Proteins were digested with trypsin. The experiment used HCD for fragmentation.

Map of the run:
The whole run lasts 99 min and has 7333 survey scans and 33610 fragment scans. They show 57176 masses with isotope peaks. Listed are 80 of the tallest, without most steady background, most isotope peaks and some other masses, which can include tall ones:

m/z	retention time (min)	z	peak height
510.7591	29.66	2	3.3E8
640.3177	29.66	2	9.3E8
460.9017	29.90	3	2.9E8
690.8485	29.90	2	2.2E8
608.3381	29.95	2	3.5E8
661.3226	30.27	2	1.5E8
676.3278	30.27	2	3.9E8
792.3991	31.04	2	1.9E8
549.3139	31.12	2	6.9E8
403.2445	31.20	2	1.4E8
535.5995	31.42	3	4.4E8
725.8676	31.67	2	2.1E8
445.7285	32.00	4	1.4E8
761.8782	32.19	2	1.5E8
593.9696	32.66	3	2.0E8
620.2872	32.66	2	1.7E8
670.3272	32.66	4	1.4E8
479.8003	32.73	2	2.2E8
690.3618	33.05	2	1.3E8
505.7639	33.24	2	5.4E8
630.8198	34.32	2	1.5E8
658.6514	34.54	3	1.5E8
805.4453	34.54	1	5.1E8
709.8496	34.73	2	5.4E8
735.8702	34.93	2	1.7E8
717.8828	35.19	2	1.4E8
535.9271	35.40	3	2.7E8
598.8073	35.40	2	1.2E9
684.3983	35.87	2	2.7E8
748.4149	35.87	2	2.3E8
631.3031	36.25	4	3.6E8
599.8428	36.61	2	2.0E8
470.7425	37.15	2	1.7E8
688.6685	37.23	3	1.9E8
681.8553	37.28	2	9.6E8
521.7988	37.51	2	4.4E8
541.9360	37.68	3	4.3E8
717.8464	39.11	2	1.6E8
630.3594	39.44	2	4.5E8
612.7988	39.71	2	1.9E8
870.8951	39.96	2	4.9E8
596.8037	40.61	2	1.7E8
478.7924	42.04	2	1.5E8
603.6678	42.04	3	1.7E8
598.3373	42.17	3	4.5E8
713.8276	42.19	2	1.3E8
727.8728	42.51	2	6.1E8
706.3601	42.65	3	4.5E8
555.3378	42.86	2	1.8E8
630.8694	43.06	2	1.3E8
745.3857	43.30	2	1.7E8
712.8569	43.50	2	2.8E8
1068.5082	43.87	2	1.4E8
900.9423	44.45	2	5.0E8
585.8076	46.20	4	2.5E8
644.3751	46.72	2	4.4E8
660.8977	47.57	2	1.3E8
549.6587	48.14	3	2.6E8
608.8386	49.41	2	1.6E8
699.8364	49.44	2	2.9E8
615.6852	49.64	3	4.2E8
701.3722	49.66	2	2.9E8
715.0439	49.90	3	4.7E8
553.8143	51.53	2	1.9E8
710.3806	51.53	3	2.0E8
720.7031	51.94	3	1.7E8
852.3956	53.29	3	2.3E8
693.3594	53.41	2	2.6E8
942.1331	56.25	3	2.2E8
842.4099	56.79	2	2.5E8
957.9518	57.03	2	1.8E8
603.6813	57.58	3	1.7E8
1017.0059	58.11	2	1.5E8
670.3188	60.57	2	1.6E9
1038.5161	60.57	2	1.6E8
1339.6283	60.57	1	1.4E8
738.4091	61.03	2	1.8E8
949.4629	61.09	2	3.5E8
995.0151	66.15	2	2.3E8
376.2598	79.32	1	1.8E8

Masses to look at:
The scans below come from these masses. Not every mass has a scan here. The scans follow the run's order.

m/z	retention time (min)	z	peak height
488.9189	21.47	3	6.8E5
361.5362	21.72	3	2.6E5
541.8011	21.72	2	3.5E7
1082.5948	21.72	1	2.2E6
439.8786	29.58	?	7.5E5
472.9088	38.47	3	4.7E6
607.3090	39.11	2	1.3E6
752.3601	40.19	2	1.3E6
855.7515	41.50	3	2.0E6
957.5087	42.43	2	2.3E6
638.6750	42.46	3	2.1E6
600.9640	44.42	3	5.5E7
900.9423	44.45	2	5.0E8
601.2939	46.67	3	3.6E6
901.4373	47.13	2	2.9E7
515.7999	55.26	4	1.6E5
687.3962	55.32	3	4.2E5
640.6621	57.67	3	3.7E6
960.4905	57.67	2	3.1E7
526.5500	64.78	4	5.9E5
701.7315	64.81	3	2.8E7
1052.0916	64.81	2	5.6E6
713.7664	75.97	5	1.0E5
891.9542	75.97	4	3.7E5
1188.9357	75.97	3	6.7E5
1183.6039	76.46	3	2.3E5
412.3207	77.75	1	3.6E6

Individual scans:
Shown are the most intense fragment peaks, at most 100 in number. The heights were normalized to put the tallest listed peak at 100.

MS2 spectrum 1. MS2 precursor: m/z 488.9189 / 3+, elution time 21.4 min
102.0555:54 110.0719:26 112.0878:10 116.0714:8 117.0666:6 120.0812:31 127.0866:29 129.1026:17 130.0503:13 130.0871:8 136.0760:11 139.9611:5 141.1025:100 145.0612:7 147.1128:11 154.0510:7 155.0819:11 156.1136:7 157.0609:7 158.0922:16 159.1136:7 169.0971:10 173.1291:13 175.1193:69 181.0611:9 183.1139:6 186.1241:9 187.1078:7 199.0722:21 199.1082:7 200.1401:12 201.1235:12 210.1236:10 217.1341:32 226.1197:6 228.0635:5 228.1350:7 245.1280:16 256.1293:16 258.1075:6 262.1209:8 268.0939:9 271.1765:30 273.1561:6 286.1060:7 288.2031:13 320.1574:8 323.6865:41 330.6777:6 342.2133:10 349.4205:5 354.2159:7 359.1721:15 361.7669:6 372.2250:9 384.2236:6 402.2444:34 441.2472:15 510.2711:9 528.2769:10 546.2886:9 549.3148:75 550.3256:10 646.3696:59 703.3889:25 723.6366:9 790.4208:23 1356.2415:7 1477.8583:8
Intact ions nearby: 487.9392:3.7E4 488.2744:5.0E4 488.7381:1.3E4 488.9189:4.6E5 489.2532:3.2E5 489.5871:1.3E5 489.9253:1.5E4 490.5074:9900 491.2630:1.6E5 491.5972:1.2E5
Peaks accounted for:
  175.1193 y1
  288.2031 y2
  402.2444 y3
  549.3148 y4
  646.3696 y5
  323.6865 y5++
  703.3889 y6
  790.4208 y7
  186.1241 b1
  273.1561 b2
  372.2250 b3
  546.2886 b5
  158.0922 y1-NH3
  271.1765 y2-NH3
  256.1293 b2-NH3
  354.2159 b3-H2O
  441.2472 b4-H2O
  528.2769 b5-H2O
  117.0666 int(SG-CO)
  127.0866 int(GP-CO)
  145.0612 int(SG)
  155.0819 int(GP)
  159.1136 int(SV-CO)
  169.0971 int(SV-H2O)
  187.1078 int(SV)
  200.1401 int(NL-CO)
  217.1341 int(PF-CO)
  228.1350 int(NL)
  245.1280 int(PF)
  262.1209 int(FN)
  359.1721 int(PFN)
  102.0555 immonium E
  112.0878 immonium R-NH3
  120.0812 immonium F
Candidates, best first:
#1 (+57.02)-KSVSSESGPFNLR: fairly confident

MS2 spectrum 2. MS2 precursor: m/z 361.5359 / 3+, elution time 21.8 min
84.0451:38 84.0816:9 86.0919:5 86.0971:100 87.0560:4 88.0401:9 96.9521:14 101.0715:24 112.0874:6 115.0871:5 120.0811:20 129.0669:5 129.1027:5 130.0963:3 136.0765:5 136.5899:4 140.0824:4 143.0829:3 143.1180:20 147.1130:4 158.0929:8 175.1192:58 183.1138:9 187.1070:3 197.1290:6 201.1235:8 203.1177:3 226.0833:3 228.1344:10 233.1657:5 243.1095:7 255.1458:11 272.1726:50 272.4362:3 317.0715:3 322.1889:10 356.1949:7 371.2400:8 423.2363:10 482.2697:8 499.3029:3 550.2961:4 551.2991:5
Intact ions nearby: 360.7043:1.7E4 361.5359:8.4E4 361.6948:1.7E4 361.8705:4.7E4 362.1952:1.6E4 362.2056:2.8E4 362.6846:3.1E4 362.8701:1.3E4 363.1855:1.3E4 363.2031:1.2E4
Peaks accounted for:
  175.1192 y1
  272.1726 y2
  136.5899 y2++
  371.2400 y3
  499.3029 y4
  228.1344 b2
  356.1949 b3
  158.0929 y1-NH3
  255.1458 y2-NH3
  482.2697 y4-NH3
  197.1290 int(VP)
  243.1095 int(NQ)
  84.0451 immonium Q-NH3
  86.0971 immonium L/I
  87.0560 immonium N
  88.0401 immonium D
  101.0715 immonium Q
  112.0874 immonium R-NH3
Candidates, best first:
#1 LNQLDQVPR: confident

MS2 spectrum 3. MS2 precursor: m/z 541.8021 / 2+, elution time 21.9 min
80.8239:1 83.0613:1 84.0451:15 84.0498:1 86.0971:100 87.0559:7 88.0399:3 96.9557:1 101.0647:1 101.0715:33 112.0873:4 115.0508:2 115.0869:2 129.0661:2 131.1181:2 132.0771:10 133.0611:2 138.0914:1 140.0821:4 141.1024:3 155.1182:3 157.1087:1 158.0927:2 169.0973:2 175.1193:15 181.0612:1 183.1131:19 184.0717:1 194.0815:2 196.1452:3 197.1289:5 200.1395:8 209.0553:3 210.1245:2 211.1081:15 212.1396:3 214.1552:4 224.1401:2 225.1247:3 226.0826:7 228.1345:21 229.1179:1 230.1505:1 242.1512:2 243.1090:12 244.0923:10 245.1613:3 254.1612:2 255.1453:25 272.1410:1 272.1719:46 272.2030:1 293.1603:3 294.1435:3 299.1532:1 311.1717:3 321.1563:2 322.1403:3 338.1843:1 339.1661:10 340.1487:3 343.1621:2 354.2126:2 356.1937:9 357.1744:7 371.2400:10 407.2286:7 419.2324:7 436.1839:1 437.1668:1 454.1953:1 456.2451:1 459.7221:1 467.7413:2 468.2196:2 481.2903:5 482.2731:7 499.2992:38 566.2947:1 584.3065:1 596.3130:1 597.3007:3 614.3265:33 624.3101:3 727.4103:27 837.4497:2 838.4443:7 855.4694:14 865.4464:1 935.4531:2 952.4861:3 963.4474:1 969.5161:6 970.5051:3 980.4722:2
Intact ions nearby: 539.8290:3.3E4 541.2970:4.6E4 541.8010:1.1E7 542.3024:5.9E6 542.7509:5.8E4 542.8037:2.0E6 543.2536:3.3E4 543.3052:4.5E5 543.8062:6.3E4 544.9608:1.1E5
The same neutral mass as scan 2, at another charge and at about the same time. Shared peaks include scan 2's b2, b3, y1, y2, y3 and y4.
Peaks accounted for:
  175.1193 y1
  272.1719 y2
  371.2400 y3
  499.2992 y4
  614.3265 y5
  727.4103 y6
  855.4694 y7
  969.5161 y8
  228.1345 b2
  356.1937 b3
  584.3065 b5
  157.1087 y1-H2O
  158.0927 y1-NH3
  254.1612 y2-H2O
  255.1453 y2-NH3
  354.2126 y3-NH3
  481.2903 y4-H2O
  482.2731 y4-NH3
  596.3130 y5-H2O
  597.3007 y5-NH3
  299.1532 y5-NH3++
  838.4443 y7-NH3
  419.2324 y7-H2O++
  952.4861 y8-NH3
  210.1245 b2-H2O
  211.1081 b2-NH3
  338.1843 b3-H2O
  339.1661 b3-NH3
  566.2947 b5-H2O
  200.1395 a2
  197.1289 int(VP)
  214.1552 int(QL-CO)
  229.1179 int(LD)
  242.1512 int(QL)
  243.1090 int(NQ)
  244.0923 int(DQ)
  343.1621 int(DQV)
  357.1744 int(QLD)
  456.2451 int(LDQV)
  84.0451 immonium Q-NH3
  86.0971 immonium L/I
  87.0559 immonium N
  88.0399 immonium D
  101.0715 immonium Q
  112.0873 immonium R-NH3
Candidates, best first:
#1 LNQLDQVPR: confident

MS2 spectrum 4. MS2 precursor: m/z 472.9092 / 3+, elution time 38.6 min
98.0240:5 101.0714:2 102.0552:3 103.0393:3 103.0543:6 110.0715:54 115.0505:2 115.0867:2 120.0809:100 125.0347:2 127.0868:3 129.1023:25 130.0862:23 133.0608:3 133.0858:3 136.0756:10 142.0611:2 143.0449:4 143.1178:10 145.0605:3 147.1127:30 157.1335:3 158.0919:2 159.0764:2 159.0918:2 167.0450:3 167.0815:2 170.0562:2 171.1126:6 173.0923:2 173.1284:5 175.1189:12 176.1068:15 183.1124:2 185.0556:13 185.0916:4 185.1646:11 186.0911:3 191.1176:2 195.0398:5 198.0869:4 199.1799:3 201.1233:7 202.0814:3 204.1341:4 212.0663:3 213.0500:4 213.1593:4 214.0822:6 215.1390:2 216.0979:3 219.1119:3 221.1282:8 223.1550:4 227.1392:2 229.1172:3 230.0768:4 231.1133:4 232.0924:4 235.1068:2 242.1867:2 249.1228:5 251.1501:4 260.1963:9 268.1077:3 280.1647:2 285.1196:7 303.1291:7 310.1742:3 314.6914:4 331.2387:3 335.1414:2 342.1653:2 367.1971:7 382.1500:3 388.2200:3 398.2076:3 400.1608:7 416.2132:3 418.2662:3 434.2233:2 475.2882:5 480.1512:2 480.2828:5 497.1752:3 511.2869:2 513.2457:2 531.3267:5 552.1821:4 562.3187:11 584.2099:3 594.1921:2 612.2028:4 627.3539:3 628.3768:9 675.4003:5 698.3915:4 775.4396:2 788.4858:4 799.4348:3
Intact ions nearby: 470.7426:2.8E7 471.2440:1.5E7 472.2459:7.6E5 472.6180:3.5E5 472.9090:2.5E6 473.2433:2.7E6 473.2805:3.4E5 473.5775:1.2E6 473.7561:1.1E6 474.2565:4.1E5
Peaks accounted for:
  147.1127 y1
  260.1963 y2
  418.2662 y4
  475.2882 y5
  562.3187 y6
  675.4003 y7
  788.4858 y8
  230.0768 b2
  129.1023 y1-H2O
  130.0862 y1-NH3
  242.1867 y2-H2O
  201.1233 y4-NH3++
  212.0663 b2-H2O
  213.0500 b2-NH3
  612.2028 b5-NH3
  202.0814 a2
  145.0605 int(SG)
  159.0764 int(SA)
  198.0869 int(GSA-H2O)
  214.0822 int(SGS-H2O)
  216.0979 int(GSA)
  223.1550 int(HL-CO)
  232.0924 int(SGS)
  251.1501 int(HL)
  303.1291 int(SGSA)
  400.1608 int(DFH)
  513.2457 int(DFHL)
  110.0715 immonium H
  120.0809 immonium F
Candidates, best first:
#1 DNDFHLLSGSAIK: confident
Probable co-eluting peptide: FTAFLGYK (2+, m/z 473.76): b2 249.1228, y2 310.1742, y3 367.1971, y4 480.2828, y5 627.3539, y7 799.4348

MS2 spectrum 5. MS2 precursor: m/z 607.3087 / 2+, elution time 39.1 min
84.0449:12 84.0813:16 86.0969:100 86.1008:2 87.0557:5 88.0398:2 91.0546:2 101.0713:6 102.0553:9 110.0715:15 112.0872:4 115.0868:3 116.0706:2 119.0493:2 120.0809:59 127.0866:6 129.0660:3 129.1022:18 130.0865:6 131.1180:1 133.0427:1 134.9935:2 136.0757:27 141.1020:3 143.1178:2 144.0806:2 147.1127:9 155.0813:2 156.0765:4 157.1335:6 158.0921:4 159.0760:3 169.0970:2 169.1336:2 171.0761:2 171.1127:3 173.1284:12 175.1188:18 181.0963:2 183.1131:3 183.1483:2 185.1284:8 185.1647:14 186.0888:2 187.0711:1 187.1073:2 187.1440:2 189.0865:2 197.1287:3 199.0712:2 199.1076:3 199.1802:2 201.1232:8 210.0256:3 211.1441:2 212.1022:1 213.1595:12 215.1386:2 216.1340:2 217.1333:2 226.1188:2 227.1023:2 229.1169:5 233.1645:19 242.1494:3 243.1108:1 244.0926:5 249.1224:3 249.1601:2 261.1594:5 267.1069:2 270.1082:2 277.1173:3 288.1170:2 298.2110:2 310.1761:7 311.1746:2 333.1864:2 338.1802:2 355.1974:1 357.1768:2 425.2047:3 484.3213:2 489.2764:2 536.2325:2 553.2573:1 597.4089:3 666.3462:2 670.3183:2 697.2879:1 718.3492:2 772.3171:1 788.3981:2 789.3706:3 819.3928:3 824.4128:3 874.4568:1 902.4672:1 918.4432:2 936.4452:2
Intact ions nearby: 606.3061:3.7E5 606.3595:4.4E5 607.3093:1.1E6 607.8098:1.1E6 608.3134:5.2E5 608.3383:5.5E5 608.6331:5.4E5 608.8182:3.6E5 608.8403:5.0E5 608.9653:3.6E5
Peaks accounted for:
  147.1127 y1
  310.1761 y2
  425.2047 y3
  553.2573 y4
  666.3462 y5
  824.4128 y7
  261.1594 b2
  129.1022 y1-H2O
  130.0865 y1-NH3
  536.2325 y4-NH3
  233.1645 a2
  157.1335 int(AL-CO)
  159.0760 int(SA)
  185.1284 int(AL)
  242.1494 int(LQ)
  244.0926 int(QD)
  249.1224 int(FE-CO)
  270.1082 int(ESA-H2O)
  277.1173 int(FE)
  288.1170 int(ESA)
  357.1768 int(LQD)
  84.0449 immonium E-H2O
  84.0813 immonium K-NH3
  86.0969 immonium L/I
  88.0398 immonium D
  101.0713 immonium Q
  102.0553 immonium E
  120.0809 immonium F
  136.0757 immonium Y
Candidates, best first:
#1 LFESALQDYK: confident

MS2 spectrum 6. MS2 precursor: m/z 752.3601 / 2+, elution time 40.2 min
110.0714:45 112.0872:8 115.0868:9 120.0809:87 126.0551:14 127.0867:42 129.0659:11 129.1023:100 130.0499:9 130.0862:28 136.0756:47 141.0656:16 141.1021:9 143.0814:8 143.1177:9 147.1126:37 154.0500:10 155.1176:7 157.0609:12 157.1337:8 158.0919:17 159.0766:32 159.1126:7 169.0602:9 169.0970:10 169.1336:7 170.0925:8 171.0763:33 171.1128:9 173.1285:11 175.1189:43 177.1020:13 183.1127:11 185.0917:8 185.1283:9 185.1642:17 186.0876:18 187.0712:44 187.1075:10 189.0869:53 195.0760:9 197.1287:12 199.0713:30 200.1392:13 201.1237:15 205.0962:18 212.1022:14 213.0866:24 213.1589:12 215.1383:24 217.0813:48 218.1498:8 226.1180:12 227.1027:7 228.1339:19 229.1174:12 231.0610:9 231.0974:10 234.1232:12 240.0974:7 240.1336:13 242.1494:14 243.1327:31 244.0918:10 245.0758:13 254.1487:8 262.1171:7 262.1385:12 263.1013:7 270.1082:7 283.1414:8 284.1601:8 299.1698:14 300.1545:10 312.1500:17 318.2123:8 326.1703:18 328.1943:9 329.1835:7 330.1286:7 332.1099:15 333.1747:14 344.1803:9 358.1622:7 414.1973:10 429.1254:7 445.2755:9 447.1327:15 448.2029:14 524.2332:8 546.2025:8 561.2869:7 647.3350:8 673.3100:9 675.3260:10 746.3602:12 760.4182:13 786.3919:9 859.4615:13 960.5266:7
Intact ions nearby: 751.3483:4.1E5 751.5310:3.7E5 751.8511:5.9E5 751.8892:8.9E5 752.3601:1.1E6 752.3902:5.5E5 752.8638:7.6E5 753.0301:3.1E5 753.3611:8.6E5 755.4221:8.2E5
Peaks accounted for:
  147.1126 y1
  262.1385 y2
  333.1747 y3
  448.2029 y4
  561.2869 y5
  675.3260 y6
  746.3602 y7
  859.4615 y8
  217.0813 b2
  332.1099 b3
  447.1327 b4
  546.2025 b5
  129.1023 y1-H2O
  130.0862 y1-NH3
  199.0713 b2-H2O
  429.1254 b4-H2O
  189.0869 a2
Candidates, best first:
#1 SEDDVVIANLDADK: confident

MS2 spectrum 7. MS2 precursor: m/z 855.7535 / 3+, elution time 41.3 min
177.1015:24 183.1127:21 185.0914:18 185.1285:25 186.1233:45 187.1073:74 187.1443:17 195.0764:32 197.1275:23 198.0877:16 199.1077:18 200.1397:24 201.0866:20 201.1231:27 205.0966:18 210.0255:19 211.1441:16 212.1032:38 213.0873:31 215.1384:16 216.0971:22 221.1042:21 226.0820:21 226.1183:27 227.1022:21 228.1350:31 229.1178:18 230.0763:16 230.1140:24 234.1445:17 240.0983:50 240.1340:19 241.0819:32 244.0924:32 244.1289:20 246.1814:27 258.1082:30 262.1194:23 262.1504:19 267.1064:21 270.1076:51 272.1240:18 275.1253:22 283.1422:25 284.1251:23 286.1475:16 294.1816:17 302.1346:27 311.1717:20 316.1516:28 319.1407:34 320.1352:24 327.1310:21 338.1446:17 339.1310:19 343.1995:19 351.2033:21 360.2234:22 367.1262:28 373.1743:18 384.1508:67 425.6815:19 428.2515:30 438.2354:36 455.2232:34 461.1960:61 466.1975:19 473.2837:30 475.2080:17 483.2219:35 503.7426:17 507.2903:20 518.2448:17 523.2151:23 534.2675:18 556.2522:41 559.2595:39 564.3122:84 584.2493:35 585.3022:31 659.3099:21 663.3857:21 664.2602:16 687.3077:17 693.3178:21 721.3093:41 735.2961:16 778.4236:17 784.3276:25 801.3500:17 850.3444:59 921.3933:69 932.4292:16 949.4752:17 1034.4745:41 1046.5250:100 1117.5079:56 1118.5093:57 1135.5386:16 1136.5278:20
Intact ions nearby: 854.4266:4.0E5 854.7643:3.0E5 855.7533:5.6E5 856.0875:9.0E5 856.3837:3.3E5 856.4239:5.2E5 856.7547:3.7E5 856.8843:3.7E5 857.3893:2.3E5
Peaks accounted for: no ion series assigned
Candidates, best first: no confident match

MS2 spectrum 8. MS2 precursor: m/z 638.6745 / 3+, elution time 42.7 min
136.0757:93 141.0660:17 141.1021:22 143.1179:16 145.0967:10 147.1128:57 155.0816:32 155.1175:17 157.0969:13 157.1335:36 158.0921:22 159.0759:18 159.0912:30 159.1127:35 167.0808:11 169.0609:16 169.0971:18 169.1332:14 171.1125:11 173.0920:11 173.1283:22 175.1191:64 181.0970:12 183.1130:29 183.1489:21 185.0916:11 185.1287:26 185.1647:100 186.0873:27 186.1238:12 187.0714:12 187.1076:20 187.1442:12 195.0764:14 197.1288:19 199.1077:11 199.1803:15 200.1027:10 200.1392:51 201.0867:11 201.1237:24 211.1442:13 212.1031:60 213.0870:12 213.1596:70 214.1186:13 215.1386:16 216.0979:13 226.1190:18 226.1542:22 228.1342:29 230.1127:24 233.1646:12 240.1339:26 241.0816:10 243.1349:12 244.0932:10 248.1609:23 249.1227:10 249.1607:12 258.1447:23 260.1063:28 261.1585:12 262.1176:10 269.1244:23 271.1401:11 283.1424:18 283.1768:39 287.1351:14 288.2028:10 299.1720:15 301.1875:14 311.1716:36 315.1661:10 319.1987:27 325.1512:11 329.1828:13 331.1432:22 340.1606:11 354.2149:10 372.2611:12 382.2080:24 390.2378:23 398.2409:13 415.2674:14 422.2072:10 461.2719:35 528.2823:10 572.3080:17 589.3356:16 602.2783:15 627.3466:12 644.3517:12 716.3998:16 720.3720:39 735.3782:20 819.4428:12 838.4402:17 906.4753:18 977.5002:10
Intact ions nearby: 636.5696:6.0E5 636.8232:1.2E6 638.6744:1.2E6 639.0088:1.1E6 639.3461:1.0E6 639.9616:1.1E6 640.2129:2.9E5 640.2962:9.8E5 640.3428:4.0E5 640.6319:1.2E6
Peaks accounted for:
  147.1128 y1
  248.1609 y2
  319.1987 y3
  390.2378 y4
  461.2719 y5
  589.3356 y6
  720.3720 y7
  819.4428 y8
  906.4753 y9
  977.5002 y10
  213.1596 b2
  398.2409 b4
  627.3466 b6
  838.4402 b9
  301.1875 y3-H2O
  187.1076 y4-NH3++
  572.3080 y6-NH3
  185.1647 a2
  212.1031 int(PGG)
  214.1186 int(GGV)
  228.1342 int(GVA)
  240.1339 int(VAS-H2O)
  258.1447 int(VAS)
  269.1244 int(GQT-H2O)
  271.1401 int(QAA)
  283.1424 int(QPG)
  287.1351 int(GQT)
  299.1720 int(LGQ)
  311.1716 int(PGGV)
  315.1661 int(GVAS)
  331.1432 int(MQA)
  340.1606 int(QPGG)
  382.2080 int(PGGVA)
Candidates, best first:
#1 VLGQTQPGGVASVMQAAATK: confident

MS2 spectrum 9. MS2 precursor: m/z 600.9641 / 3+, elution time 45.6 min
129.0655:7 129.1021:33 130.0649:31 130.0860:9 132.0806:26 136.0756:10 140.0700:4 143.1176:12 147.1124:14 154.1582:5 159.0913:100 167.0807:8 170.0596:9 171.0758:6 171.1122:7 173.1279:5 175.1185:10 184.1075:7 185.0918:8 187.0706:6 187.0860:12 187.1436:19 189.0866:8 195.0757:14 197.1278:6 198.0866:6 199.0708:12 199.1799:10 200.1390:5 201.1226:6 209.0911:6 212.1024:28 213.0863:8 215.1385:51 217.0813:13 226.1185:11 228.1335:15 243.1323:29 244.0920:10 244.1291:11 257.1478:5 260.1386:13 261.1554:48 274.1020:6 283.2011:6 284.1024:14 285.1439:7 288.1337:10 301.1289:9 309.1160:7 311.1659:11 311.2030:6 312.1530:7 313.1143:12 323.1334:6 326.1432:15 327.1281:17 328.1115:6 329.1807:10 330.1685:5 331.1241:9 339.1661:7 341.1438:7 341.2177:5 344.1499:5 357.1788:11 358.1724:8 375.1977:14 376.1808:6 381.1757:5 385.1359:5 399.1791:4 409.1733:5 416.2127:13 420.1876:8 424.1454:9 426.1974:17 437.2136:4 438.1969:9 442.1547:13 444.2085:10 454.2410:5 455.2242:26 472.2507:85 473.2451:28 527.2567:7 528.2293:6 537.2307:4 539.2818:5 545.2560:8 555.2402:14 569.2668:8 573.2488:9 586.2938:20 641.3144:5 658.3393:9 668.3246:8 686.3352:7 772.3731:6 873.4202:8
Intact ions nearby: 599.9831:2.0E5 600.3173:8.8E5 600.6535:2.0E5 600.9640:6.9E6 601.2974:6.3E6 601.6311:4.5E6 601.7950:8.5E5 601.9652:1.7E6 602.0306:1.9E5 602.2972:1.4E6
Peaks accounted for:
  147.1124 y1
  261.1554 y2
  375.1977 y3
  472.2507 y4
  586.2938 y5
  772.3731 y6
  873.4202 y7
  437.2136 y7++
  243.1323 b2
  330.1685 b3
  573.2488 b6
  686.3352 b7
  129.1021 y1-H2O
  130.0860 y1-NH3
  244.1291 y2-NH3
  358.1724 y3-NH3
  454.2410 y4-H2O
  455.2242 y4-NH3
  569.2668 y5-NH3
  312.1530 b3-H2O
  555.2402 b6-H2O
  668.3246 b7-H2O
  215.1385 a2
  545.2560 a6
  658.3393 a7
  228.1335 int(GGL)
  244.0920 int(EGG)
  274.1020 int(SEG)
  326.1432 int(NPN)
  331.1241 int(SEGG)
  341.2177 int(GGLI)
  357.1788 int(EGGL)
  159.0913 immonium W
Candidates, best first:
#1 IESEGGLIETWNPNNK: confident

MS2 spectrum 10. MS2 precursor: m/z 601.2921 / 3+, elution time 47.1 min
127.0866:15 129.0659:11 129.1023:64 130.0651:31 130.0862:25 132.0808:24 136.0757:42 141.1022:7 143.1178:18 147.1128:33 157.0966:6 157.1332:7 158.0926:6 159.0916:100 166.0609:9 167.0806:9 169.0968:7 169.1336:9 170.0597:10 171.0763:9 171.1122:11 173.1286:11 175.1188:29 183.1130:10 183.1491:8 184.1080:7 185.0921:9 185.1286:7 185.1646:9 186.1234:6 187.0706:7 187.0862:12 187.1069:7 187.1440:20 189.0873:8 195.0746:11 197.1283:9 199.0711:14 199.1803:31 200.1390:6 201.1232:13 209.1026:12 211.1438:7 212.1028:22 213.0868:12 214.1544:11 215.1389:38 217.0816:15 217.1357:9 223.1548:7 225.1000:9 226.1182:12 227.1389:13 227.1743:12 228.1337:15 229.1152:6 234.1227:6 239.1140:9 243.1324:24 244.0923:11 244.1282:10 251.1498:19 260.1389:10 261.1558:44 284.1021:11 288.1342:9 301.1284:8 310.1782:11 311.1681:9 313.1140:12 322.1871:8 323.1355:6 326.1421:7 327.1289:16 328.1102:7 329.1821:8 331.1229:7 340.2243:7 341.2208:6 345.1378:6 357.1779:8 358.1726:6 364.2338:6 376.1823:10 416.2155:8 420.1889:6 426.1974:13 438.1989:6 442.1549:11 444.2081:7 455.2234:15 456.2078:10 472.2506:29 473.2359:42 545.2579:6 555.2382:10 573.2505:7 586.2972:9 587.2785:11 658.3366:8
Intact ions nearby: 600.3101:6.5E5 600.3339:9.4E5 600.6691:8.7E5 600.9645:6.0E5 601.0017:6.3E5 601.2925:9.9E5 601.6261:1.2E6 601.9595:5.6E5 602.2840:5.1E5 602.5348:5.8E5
Against scan 9, this peptide measures about 0.98 Da heavier. Recurring here: scan 9's b2, b6, y1 and y2. Shifted by that mass: scan 9's y3 to 376.1823, y4 to 473.2359, y5 to 587.2785.
Peaks accounted for:
  147.1128 y1
  261.1558 y2
  376.1823 y3
  473.2359 y4
  587.2785 y5
  243.1324 b2
  573.2505 b6
  129.1023 y1-H2O
  130.0862 y1-NH3
  244.1282 y2-NH3
  358.1726 y3-H2O
  455.2234 y4-H2O
  456.2078 y4-NH3
  555.2382 b6-H2O
  215.1389 a2
  545.2579 a6
  228.1337 int(GGL)
  244.0923 int(EGG)
  327.1289 int(NPN(+0.98))
  331.1229 int(SEGG)
  341.2208 int(GGLI)
  357.1779 int(EGGL)
  159.0916 immonium W
Candidates, best first:
#1 IESEGGLIETWNPN(+0.98)NK: leaning

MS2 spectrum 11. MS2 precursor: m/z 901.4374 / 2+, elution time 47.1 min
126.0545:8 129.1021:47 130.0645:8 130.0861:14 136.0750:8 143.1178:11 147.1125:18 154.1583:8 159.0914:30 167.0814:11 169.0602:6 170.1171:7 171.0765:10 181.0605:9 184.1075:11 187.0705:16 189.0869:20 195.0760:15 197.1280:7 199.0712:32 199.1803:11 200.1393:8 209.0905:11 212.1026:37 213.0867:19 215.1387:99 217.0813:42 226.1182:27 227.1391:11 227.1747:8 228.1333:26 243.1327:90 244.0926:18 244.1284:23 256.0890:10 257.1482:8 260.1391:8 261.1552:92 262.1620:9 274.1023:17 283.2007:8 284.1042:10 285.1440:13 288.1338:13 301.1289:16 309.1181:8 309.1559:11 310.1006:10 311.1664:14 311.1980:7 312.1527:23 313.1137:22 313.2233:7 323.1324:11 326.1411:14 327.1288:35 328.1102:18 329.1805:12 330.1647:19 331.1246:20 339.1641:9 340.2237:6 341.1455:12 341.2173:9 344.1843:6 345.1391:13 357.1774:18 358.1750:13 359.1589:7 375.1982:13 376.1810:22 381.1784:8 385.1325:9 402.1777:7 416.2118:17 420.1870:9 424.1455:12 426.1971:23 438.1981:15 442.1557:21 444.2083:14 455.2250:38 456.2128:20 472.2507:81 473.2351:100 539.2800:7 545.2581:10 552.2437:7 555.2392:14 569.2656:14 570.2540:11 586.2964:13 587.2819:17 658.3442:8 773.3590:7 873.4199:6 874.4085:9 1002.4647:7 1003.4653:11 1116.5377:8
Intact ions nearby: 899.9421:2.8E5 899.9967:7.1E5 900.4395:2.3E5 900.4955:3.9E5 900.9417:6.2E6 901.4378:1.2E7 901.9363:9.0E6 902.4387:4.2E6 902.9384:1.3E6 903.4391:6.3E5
Relative to scan 9, this peptide measures about 0.99 Da heavier. The peaks in common include that scan's b2, b3, y1 and y2. Shifted by that mass: scan 9's y3 to 376.1810, y4 to 473.2351, y5 to 587.2819, y6 to 773.3590, y7 to 874.4085.
Peaks accounted for:
  147.1125 y1
  261.1552 y2
  376.1810 y3
  473.2351 y4
  587.2819 y5
  773.3590 y6
  874.4085 y7
  1003.4653 y8
  1116.5377 y9
  243.1327 b2
  330.1647 b3
  129.1021 y1-H2O
  130.0861 y1-NH3
  244.1284 y2-NH3
  359.1589 y3-NH3
  455.2250 y4-H2O
  456.2128 y4-NH3
  570.2540 y5-NH3
  312.1527 b3-H2O
  555.2392 b6-H2O
  215.1387 a2
  228.1333 int(GGL)
  244.0926 int(EGG)
  274.1023 int(SEG)
  327.1288 int(NPN(+0.98))
  331.1246 int(SEGG)
  341.2173 int(GGLI)
  344.1843 int(IET)
  357.1774 int(EGGL)
  402.1777 int(TWN)
  159.0914 immonium W
Candidates, best first:
#1 IESEGGLIETWNPN(+0.98)NK: leaning
#2 IESEGGLIETWN(+0.98)PNNK: doubtful

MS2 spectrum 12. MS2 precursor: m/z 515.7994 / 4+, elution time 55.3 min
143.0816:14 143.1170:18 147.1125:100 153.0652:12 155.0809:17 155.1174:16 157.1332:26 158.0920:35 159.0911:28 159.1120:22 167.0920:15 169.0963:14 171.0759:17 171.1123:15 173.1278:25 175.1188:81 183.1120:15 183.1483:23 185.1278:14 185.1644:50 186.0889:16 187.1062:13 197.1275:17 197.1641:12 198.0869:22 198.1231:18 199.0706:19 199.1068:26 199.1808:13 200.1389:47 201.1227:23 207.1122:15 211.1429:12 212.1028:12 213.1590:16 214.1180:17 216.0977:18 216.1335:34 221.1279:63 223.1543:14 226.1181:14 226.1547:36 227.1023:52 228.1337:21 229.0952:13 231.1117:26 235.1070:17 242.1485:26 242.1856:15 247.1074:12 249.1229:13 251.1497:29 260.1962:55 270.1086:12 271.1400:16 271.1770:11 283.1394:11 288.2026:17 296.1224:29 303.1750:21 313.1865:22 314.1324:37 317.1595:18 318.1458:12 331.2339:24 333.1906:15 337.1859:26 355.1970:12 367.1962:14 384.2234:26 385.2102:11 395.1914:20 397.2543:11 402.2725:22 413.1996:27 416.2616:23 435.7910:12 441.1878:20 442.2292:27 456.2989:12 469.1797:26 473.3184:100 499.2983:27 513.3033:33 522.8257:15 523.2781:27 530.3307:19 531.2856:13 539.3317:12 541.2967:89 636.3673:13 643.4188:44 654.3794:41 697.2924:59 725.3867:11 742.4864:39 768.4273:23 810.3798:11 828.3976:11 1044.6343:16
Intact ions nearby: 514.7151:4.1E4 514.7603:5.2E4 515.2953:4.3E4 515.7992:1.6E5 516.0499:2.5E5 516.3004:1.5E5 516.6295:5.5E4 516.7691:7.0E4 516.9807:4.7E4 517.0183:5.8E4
Peaks accounted for:
  147.1125 y1
  260.1962 y2
  331.2339 y3
  402.2725 y4
  530.3307 y5
  643.4188 y6
  742.4864 y7
  435.7910 y8++
  1044.6343 y10
  522.8257 y10++
  226.1547 b2
  355.1970 b3
  442.2292 b4
  541.2967 b5
  654.3794 b6
  768.4273 b7
  242.1856 y2-H2O
  513.3033 y5-NH3
  337.1859 b3-H2O
  169.0963 b3-H2O++
  636.3673 b6-H2O
  271.1400 int(QAA)
  296.1224 int(PES-H2O)
  313.1865 int(LQA)
  314.1324 int(PES)
  384.2234 int(LQAA)
  413.1996 int(PESV)
Candidates, best first:
#1 KPESVLNTFSSKVLQAALK: confident

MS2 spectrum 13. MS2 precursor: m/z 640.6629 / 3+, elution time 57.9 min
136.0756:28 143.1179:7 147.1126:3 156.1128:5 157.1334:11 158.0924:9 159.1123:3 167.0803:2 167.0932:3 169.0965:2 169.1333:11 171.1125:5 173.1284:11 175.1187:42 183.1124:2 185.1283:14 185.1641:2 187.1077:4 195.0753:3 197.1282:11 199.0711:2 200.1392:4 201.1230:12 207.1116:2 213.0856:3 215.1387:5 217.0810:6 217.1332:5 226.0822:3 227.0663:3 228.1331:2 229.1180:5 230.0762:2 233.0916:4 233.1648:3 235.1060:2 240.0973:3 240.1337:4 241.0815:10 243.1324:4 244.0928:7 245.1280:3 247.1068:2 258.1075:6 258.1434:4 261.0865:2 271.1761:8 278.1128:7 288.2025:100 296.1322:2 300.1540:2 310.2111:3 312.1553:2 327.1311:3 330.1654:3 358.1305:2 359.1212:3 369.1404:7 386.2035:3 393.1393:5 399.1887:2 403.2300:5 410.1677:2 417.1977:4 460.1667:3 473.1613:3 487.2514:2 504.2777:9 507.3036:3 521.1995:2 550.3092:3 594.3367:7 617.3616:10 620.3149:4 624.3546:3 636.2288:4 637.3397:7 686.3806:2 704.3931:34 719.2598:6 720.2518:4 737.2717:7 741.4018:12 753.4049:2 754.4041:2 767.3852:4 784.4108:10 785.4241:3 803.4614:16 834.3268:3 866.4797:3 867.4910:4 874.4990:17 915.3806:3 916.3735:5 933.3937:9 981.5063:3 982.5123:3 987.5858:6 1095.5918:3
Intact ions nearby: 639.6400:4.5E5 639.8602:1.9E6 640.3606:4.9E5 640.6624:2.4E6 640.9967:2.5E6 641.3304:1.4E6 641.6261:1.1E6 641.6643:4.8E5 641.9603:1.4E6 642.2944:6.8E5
Peaks accounted for:
  175.1187 y1
  288.2025 y2
  403.2300 y3
  504.2777 y4
  617.3616 y5
  704.3931 y6
  803.4614 y7
  874.4990 y8
  987.5858 y9
  278.1128 b2
  393.1393 b3
  521.1995 b4
  636.2288 b5
  737.2717 b6
  834.3268 b7
  933.3937 b8
  158.0924 y1-NH3
  271.1761 y2-NH3
  386.2035 y3-NH3
  487.2514 y4-NH3
  686.3806 y6-H2O
  261.0865 b2-NH3
  719.2598 b6-H2O
  720.2518 b6-NH3
  915.3806 b8-H2O
  916.3735 b8-NH3
  143.1179 int(AV-CO)
  157.1334 int(IA-CO)
  159.1123 int(VS-CO)
  169.0965 int(VS-H2O)
  169.1333 int(PV-CO)
  171.1125 int(AV)
  173.1284 int(SL-CO)
  183.1124 int(SL-H2O)
  185.1283 int(IA)
  187.1077 int(VS)
  197.1282 int(PV)
  199.0711 int(DT-H2O)
  201.1230 int(SL)
  215.1387 int(LT)
  217.0810 int(DT)
  229.1180 int(DI)
  230.0762 int(ND)
  240.1337 int(AVS-H2O)
  244.0928 int(DQ)
  258.1434 int(AVS)
  310.2111 int(PVI)
  312.1553 int(LTD-H2O)
  330.1654 int(LTD)
  359.1212 int(DQD)
  417.1977 int(SLTD)
  460.1667 int(DQDT)
  473.1613 int(NDQD)
  136.0756 immonium Y
Candidates, best first:
#1 YNDQDTPVIAVSLTDIR: confident

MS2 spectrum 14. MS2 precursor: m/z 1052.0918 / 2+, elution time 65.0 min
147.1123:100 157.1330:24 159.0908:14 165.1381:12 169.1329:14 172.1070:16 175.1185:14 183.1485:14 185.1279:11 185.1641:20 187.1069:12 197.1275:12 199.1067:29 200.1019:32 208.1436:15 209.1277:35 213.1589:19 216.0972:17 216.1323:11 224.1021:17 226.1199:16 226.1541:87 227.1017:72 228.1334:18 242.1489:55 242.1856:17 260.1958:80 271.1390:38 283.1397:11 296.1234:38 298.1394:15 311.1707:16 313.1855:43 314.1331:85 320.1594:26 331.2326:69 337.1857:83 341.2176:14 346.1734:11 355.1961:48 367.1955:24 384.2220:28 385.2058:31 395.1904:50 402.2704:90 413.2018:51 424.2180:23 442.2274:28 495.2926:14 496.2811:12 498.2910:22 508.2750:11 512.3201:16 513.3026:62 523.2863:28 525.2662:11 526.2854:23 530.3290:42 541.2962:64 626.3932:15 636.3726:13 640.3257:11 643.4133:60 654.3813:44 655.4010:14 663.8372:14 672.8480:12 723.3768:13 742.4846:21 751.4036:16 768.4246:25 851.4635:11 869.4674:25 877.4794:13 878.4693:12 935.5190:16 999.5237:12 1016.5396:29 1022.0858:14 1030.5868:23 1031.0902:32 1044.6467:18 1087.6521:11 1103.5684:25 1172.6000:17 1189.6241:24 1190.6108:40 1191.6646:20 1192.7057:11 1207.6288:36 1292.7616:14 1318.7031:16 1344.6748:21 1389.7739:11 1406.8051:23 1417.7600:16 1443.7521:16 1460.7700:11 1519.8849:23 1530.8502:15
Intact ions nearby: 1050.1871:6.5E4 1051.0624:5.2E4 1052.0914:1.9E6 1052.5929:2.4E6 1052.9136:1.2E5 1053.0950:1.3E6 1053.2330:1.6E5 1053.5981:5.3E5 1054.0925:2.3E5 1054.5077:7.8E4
Compared with scan 12, this peptide measures about 43.00 Da heavier. Shared peaks include scan 12's b7, y1, y2, y3, y4, y5, y6 and y7. Moved by the same mass: scan 12's y10 to 1087.6521.
Peaks accounted for:
  147.1123 y1
  260.1958 y2
  331.2326 y3
  402.2704 y4
  530.3290 y5
  643.4133 y6
  742.4846 y7
  1087.6521 y10
  226.1541 b2
  355.1961 b3
  442.2274 b4
  541.2962 b5
  654.3813 b6
  768.4246 b7
  869.4674 b8
  1016.5396 b9
  1103.5684 b10
  1190.6108 b11
  1460.7700 b13
  851.4635 b15++
  242.1856 y2-H2O
  513.3026 y5-NH3
  626.3932 y6-NH3
  208.1436 b2-H2O
  209.1277 b2-NH3
  337.1857 b3-H2O
  424.2180 b4-H2O
  523.2863 b5-H2O
  636.3726 b6-H2O
  751.4036 b7-NH3
  999.5237 b9-NH3
  1172.6000 b11-H2O
  1344.6748 b12-NH3
  672.8480 b12-NH3++
  1443.7521 b13-NH3
  878.4693 b16-NH3++
  157.1330 int(AL-CO)
  172.1070 int(QA-CO)
  185.1279 int(AL)
  185.1641 int(VL-CO)
  187.1069 int(SV)
  199.1067 int(PE-CO)
  200.1019 int(QA)
  213.1589 int(VL)
  216.0972 int(NT)
  227.1017 int(PE)
  228.1334 int(LN)
  242.1489 int(LQ)
  271.1390 int(QAA)
  296.1234 int(PES-H2O)
  313.1855 int(LQA)
  314.1331 int(PES)
  341.2176 int(VLQ)
  346.1734 int(SSK(+43.01))
  384.2220 int(LQAA)
  413.2018 int(PESV)
  512.3201 int(K(+43.01)VLQ)
  526.2854 int(PESVL)
  640.3257 int(PESVLN)
Candidates, best first:
#1 KPESVLNTFSSK(+43.01)VLQAALK: fairly confident

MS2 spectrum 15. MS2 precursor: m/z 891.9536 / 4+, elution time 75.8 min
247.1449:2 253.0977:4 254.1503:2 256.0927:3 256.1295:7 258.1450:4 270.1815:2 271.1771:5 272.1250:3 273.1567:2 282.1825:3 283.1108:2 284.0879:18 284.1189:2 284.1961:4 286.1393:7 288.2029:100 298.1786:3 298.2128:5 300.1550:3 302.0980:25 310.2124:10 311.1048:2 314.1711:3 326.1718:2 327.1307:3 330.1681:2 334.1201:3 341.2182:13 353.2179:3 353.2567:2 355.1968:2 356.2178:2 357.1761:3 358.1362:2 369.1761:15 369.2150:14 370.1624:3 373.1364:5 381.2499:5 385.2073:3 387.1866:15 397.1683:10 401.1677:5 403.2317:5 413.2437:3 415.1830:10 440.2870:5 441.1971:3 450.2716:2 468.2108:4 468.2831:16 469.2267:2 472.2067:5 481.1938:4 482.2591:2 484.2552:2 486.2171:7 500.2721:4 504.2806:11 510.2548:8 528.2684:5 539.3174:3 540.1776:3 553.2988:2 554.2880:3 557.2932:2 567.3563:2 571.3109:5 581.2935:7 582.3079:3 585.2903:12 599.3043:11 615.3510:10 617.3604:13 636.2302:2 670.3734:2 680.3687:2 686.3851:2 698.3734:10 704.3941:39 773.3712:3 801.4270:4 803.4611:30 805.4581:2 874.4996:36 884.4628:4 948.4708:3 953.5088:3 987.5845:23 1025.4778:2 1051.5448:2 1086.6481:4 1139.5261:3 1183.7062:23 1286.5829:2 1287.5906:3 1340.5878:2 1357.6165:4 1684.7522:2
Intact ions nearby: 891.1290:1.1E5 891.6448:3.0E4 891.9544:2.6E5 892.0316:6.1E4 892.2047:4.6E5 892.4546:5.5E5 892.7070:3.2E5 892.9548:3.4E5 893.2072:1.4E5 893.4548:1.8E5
Against scan 13, the neutral mass is about 1644.82 Da heavier. The peaks in common include that scan's y2, y3, y4, y5, y6, y7, y8 and y9.
Peaks accounted for:
  288.2029 y2
  403.2317 y3
  504.2806 y4
  617.3604 y5
  704.3941 y6
  803.4611 y7
  874.4996 y8
  987.5845 y9
  1086.6481 y10
  1183.7062 y11
  302.0980 b3
  415.1830 b4
  528.2684 b5
  599.3043 b6
  698.3734 b7
  271.1771 y2-NH3
  686.3851 y6-H2O
  284.0879 b3-H2O
  397.1683 b4-H2O
  510.2548 b5-H2O
  581.2935 b6-H2O
  680.3687 b7-H2O
  387.1866 a4
  500.2721 a5
  571.3109 a6
  670.3734 a7
  247.1449 int(VF)
  256.1295 int(PTG)
  258.1450 int(AVS)
  270.1815 int(GIV)
  283.1108 int(M(+15.99)Y-CO)
  284.1961 int(IAV)
  286.1393 int(GDI)
  298.1786 int(VPT)
  298.2128 int(IIA)
  310.2124 int(PVI)
  311.1048 int(M(+15.99)Y)
  330.1681 int(LTD)
  334.1201 int(WM(+15.99))
  355.1968 int(VPTG)
  358.1362 int(NDQ)
  369.2150 int(AVPT)
  381.2499 int(IAVP)
  468.2831 int(PTGIV)
  481.1938 int(FWM(+15.99))
  540.1776 int(M(+15.99)YND)
  615.3510 int(PTGIVF)
Candidates, best first:
#1 EGDIIAVPTGIVFWM(+15.99)YNDQDTPVIAVSLTDIR: confident

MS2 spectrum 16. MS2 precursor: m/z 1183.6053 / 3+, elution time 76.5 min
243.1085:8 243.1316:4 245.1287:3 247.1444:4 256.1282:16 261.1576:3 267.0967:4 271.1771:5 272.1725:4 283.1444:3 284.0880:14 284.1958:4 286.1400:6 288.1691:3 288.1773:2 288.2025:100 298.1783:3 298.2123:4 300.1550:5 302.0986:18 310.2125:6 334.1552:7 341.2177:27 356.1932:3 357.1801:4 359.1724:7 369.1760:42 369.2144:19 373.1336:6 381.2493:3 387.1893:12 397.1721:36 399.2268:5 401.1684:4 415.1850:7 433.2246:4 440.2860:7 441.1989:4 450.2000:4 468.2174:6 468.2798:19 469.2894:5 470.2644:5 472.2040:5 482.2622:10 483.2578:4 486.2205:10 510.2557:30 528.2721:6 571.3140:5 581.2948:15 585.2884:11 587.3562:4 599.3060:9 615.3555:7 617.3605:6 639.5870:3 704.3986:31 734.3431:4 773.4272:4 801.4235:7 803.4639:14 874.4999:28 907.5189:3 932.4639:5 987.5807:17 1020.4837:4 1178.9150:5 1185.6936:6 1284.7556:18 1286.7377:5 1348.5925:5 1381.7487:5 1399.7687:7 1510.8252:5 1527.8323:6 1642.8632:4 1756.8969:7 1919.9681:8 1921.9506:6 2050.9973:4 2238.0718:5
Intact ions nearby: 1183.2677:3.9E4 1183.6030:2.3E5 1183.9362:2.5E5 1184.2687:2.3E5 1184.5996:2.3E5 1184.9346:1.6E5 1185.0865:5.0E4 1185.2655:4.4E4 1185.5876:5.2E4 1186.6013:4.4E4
Against scan 15, the neutral mass is about 15.99 Da lighter. The peaks in common include that scan's b5, b6, y2, y5, y6, y7, y8 and y9.
Peaks accounted for:
  288.2025 y2
  617.3605 y5
  704.3986 y6
  803.4639 y7
  874.4999 y8
  987.5807 y9
  1284.7556 y12
  1399.7687 y13
  1527.8323 y14
  1642.8632 y15
  1756.8969 y16
  1919.9681 y17
  2050.9973 y18
  302.0986 b3
  415.1850 b4
  528.2721 b5
  599.3060 b6
  271.1771 y2-NH3
  1381.7487 y13-H2O
  1510.8252 y14-NH3
  284.0880 b3-H2O
  397.1721 b4-H2O
  510.2557 b5-H2O
  581.2948 b6-H2O
  387.1893 a4
  247.1444 int(VF)
  256.1282 int(PTG)
  284.1958 int(IAV)
  286.1400 int(GDI)
  298.1783 int(VPT)
  298.2123 int(IIA)
  310.2125 int(PVI)
  334.1552 int(FW)
  369.2144 int(AVPT)
  381.2493 int(IAVP)
  399.2268 int(GDII)
  433.2246 int(VFW)
  468.2798 int(PTGIV)
Candidates, best first:
#1 EGDIIAVPTGIVFWMYNDQDTPVIAVSLTDIR: confident

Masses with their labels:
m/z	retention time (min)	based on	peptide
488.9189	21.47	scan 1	(+57.02)-KSVSSESGPFNLR
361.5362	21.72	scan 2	LNQLDQVPR
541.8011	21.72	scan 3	LNQLDQVPR
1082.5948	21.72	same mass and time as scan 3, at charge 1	LNQLDQVPR
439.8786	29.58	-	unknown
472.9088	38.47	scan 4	DNDFHLLSGSAIK
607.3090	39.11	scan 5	LFESALQDYK
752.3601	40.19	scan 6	SEDDVVIANLDADK
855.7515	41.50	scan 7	unknown
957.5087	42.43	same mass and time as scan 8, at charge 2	VLGQTQPGGVASVMQAAATK
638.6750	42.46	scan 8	VLGQTQPGGVASVMQAAATK
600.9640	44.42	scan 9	IESEGGLIETWNPNNK
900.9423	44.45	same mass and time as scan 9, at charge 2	IESEGGLIETWNPNNK
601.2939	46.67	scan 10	IESEGGLIETWNPN(+0.98)NK (uncertain)
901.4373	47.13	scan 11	IESEGGLIETWNPN(+0.98)NK (site uncertain)
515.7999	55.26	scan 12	KPESVLNTFSSKVLQAALK
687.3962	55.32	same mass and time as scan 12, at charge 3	KPESVLNTFSSKVLQAALK
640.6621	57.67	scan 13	YNDQDTPVIAVSLTDIR
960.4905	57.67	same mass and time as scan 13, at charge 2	YNDQDTPVIAVSLTDIR
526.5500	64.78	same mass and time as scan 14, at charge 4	KPESVLNTFSSK(+43.01)VLQAALK
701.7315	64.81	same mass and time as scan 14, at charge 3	KPESVLNTFSSK(+43.01)VLQAALK
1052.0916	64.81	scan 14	KPESVLNTFSSK(+43.01)VLQAALK
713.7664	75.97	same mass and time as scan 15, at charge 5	EGDIIAVPTGIVFWM(+15.99)YNDQDTPVIAVSLTDIR
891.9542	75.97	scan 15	EGDIIAVPTGIVFWM(+15.99)YNDQDTPVIAVSLTDIR
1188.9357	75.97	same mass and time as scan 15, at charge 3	EGDIIAVPTGIVFWM(+15.99)YNDQDTPVIAVSLTDIR
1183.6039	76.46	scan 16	EGDIIAVPTGIVFWMYNDQDTPVIAVSLTDIR
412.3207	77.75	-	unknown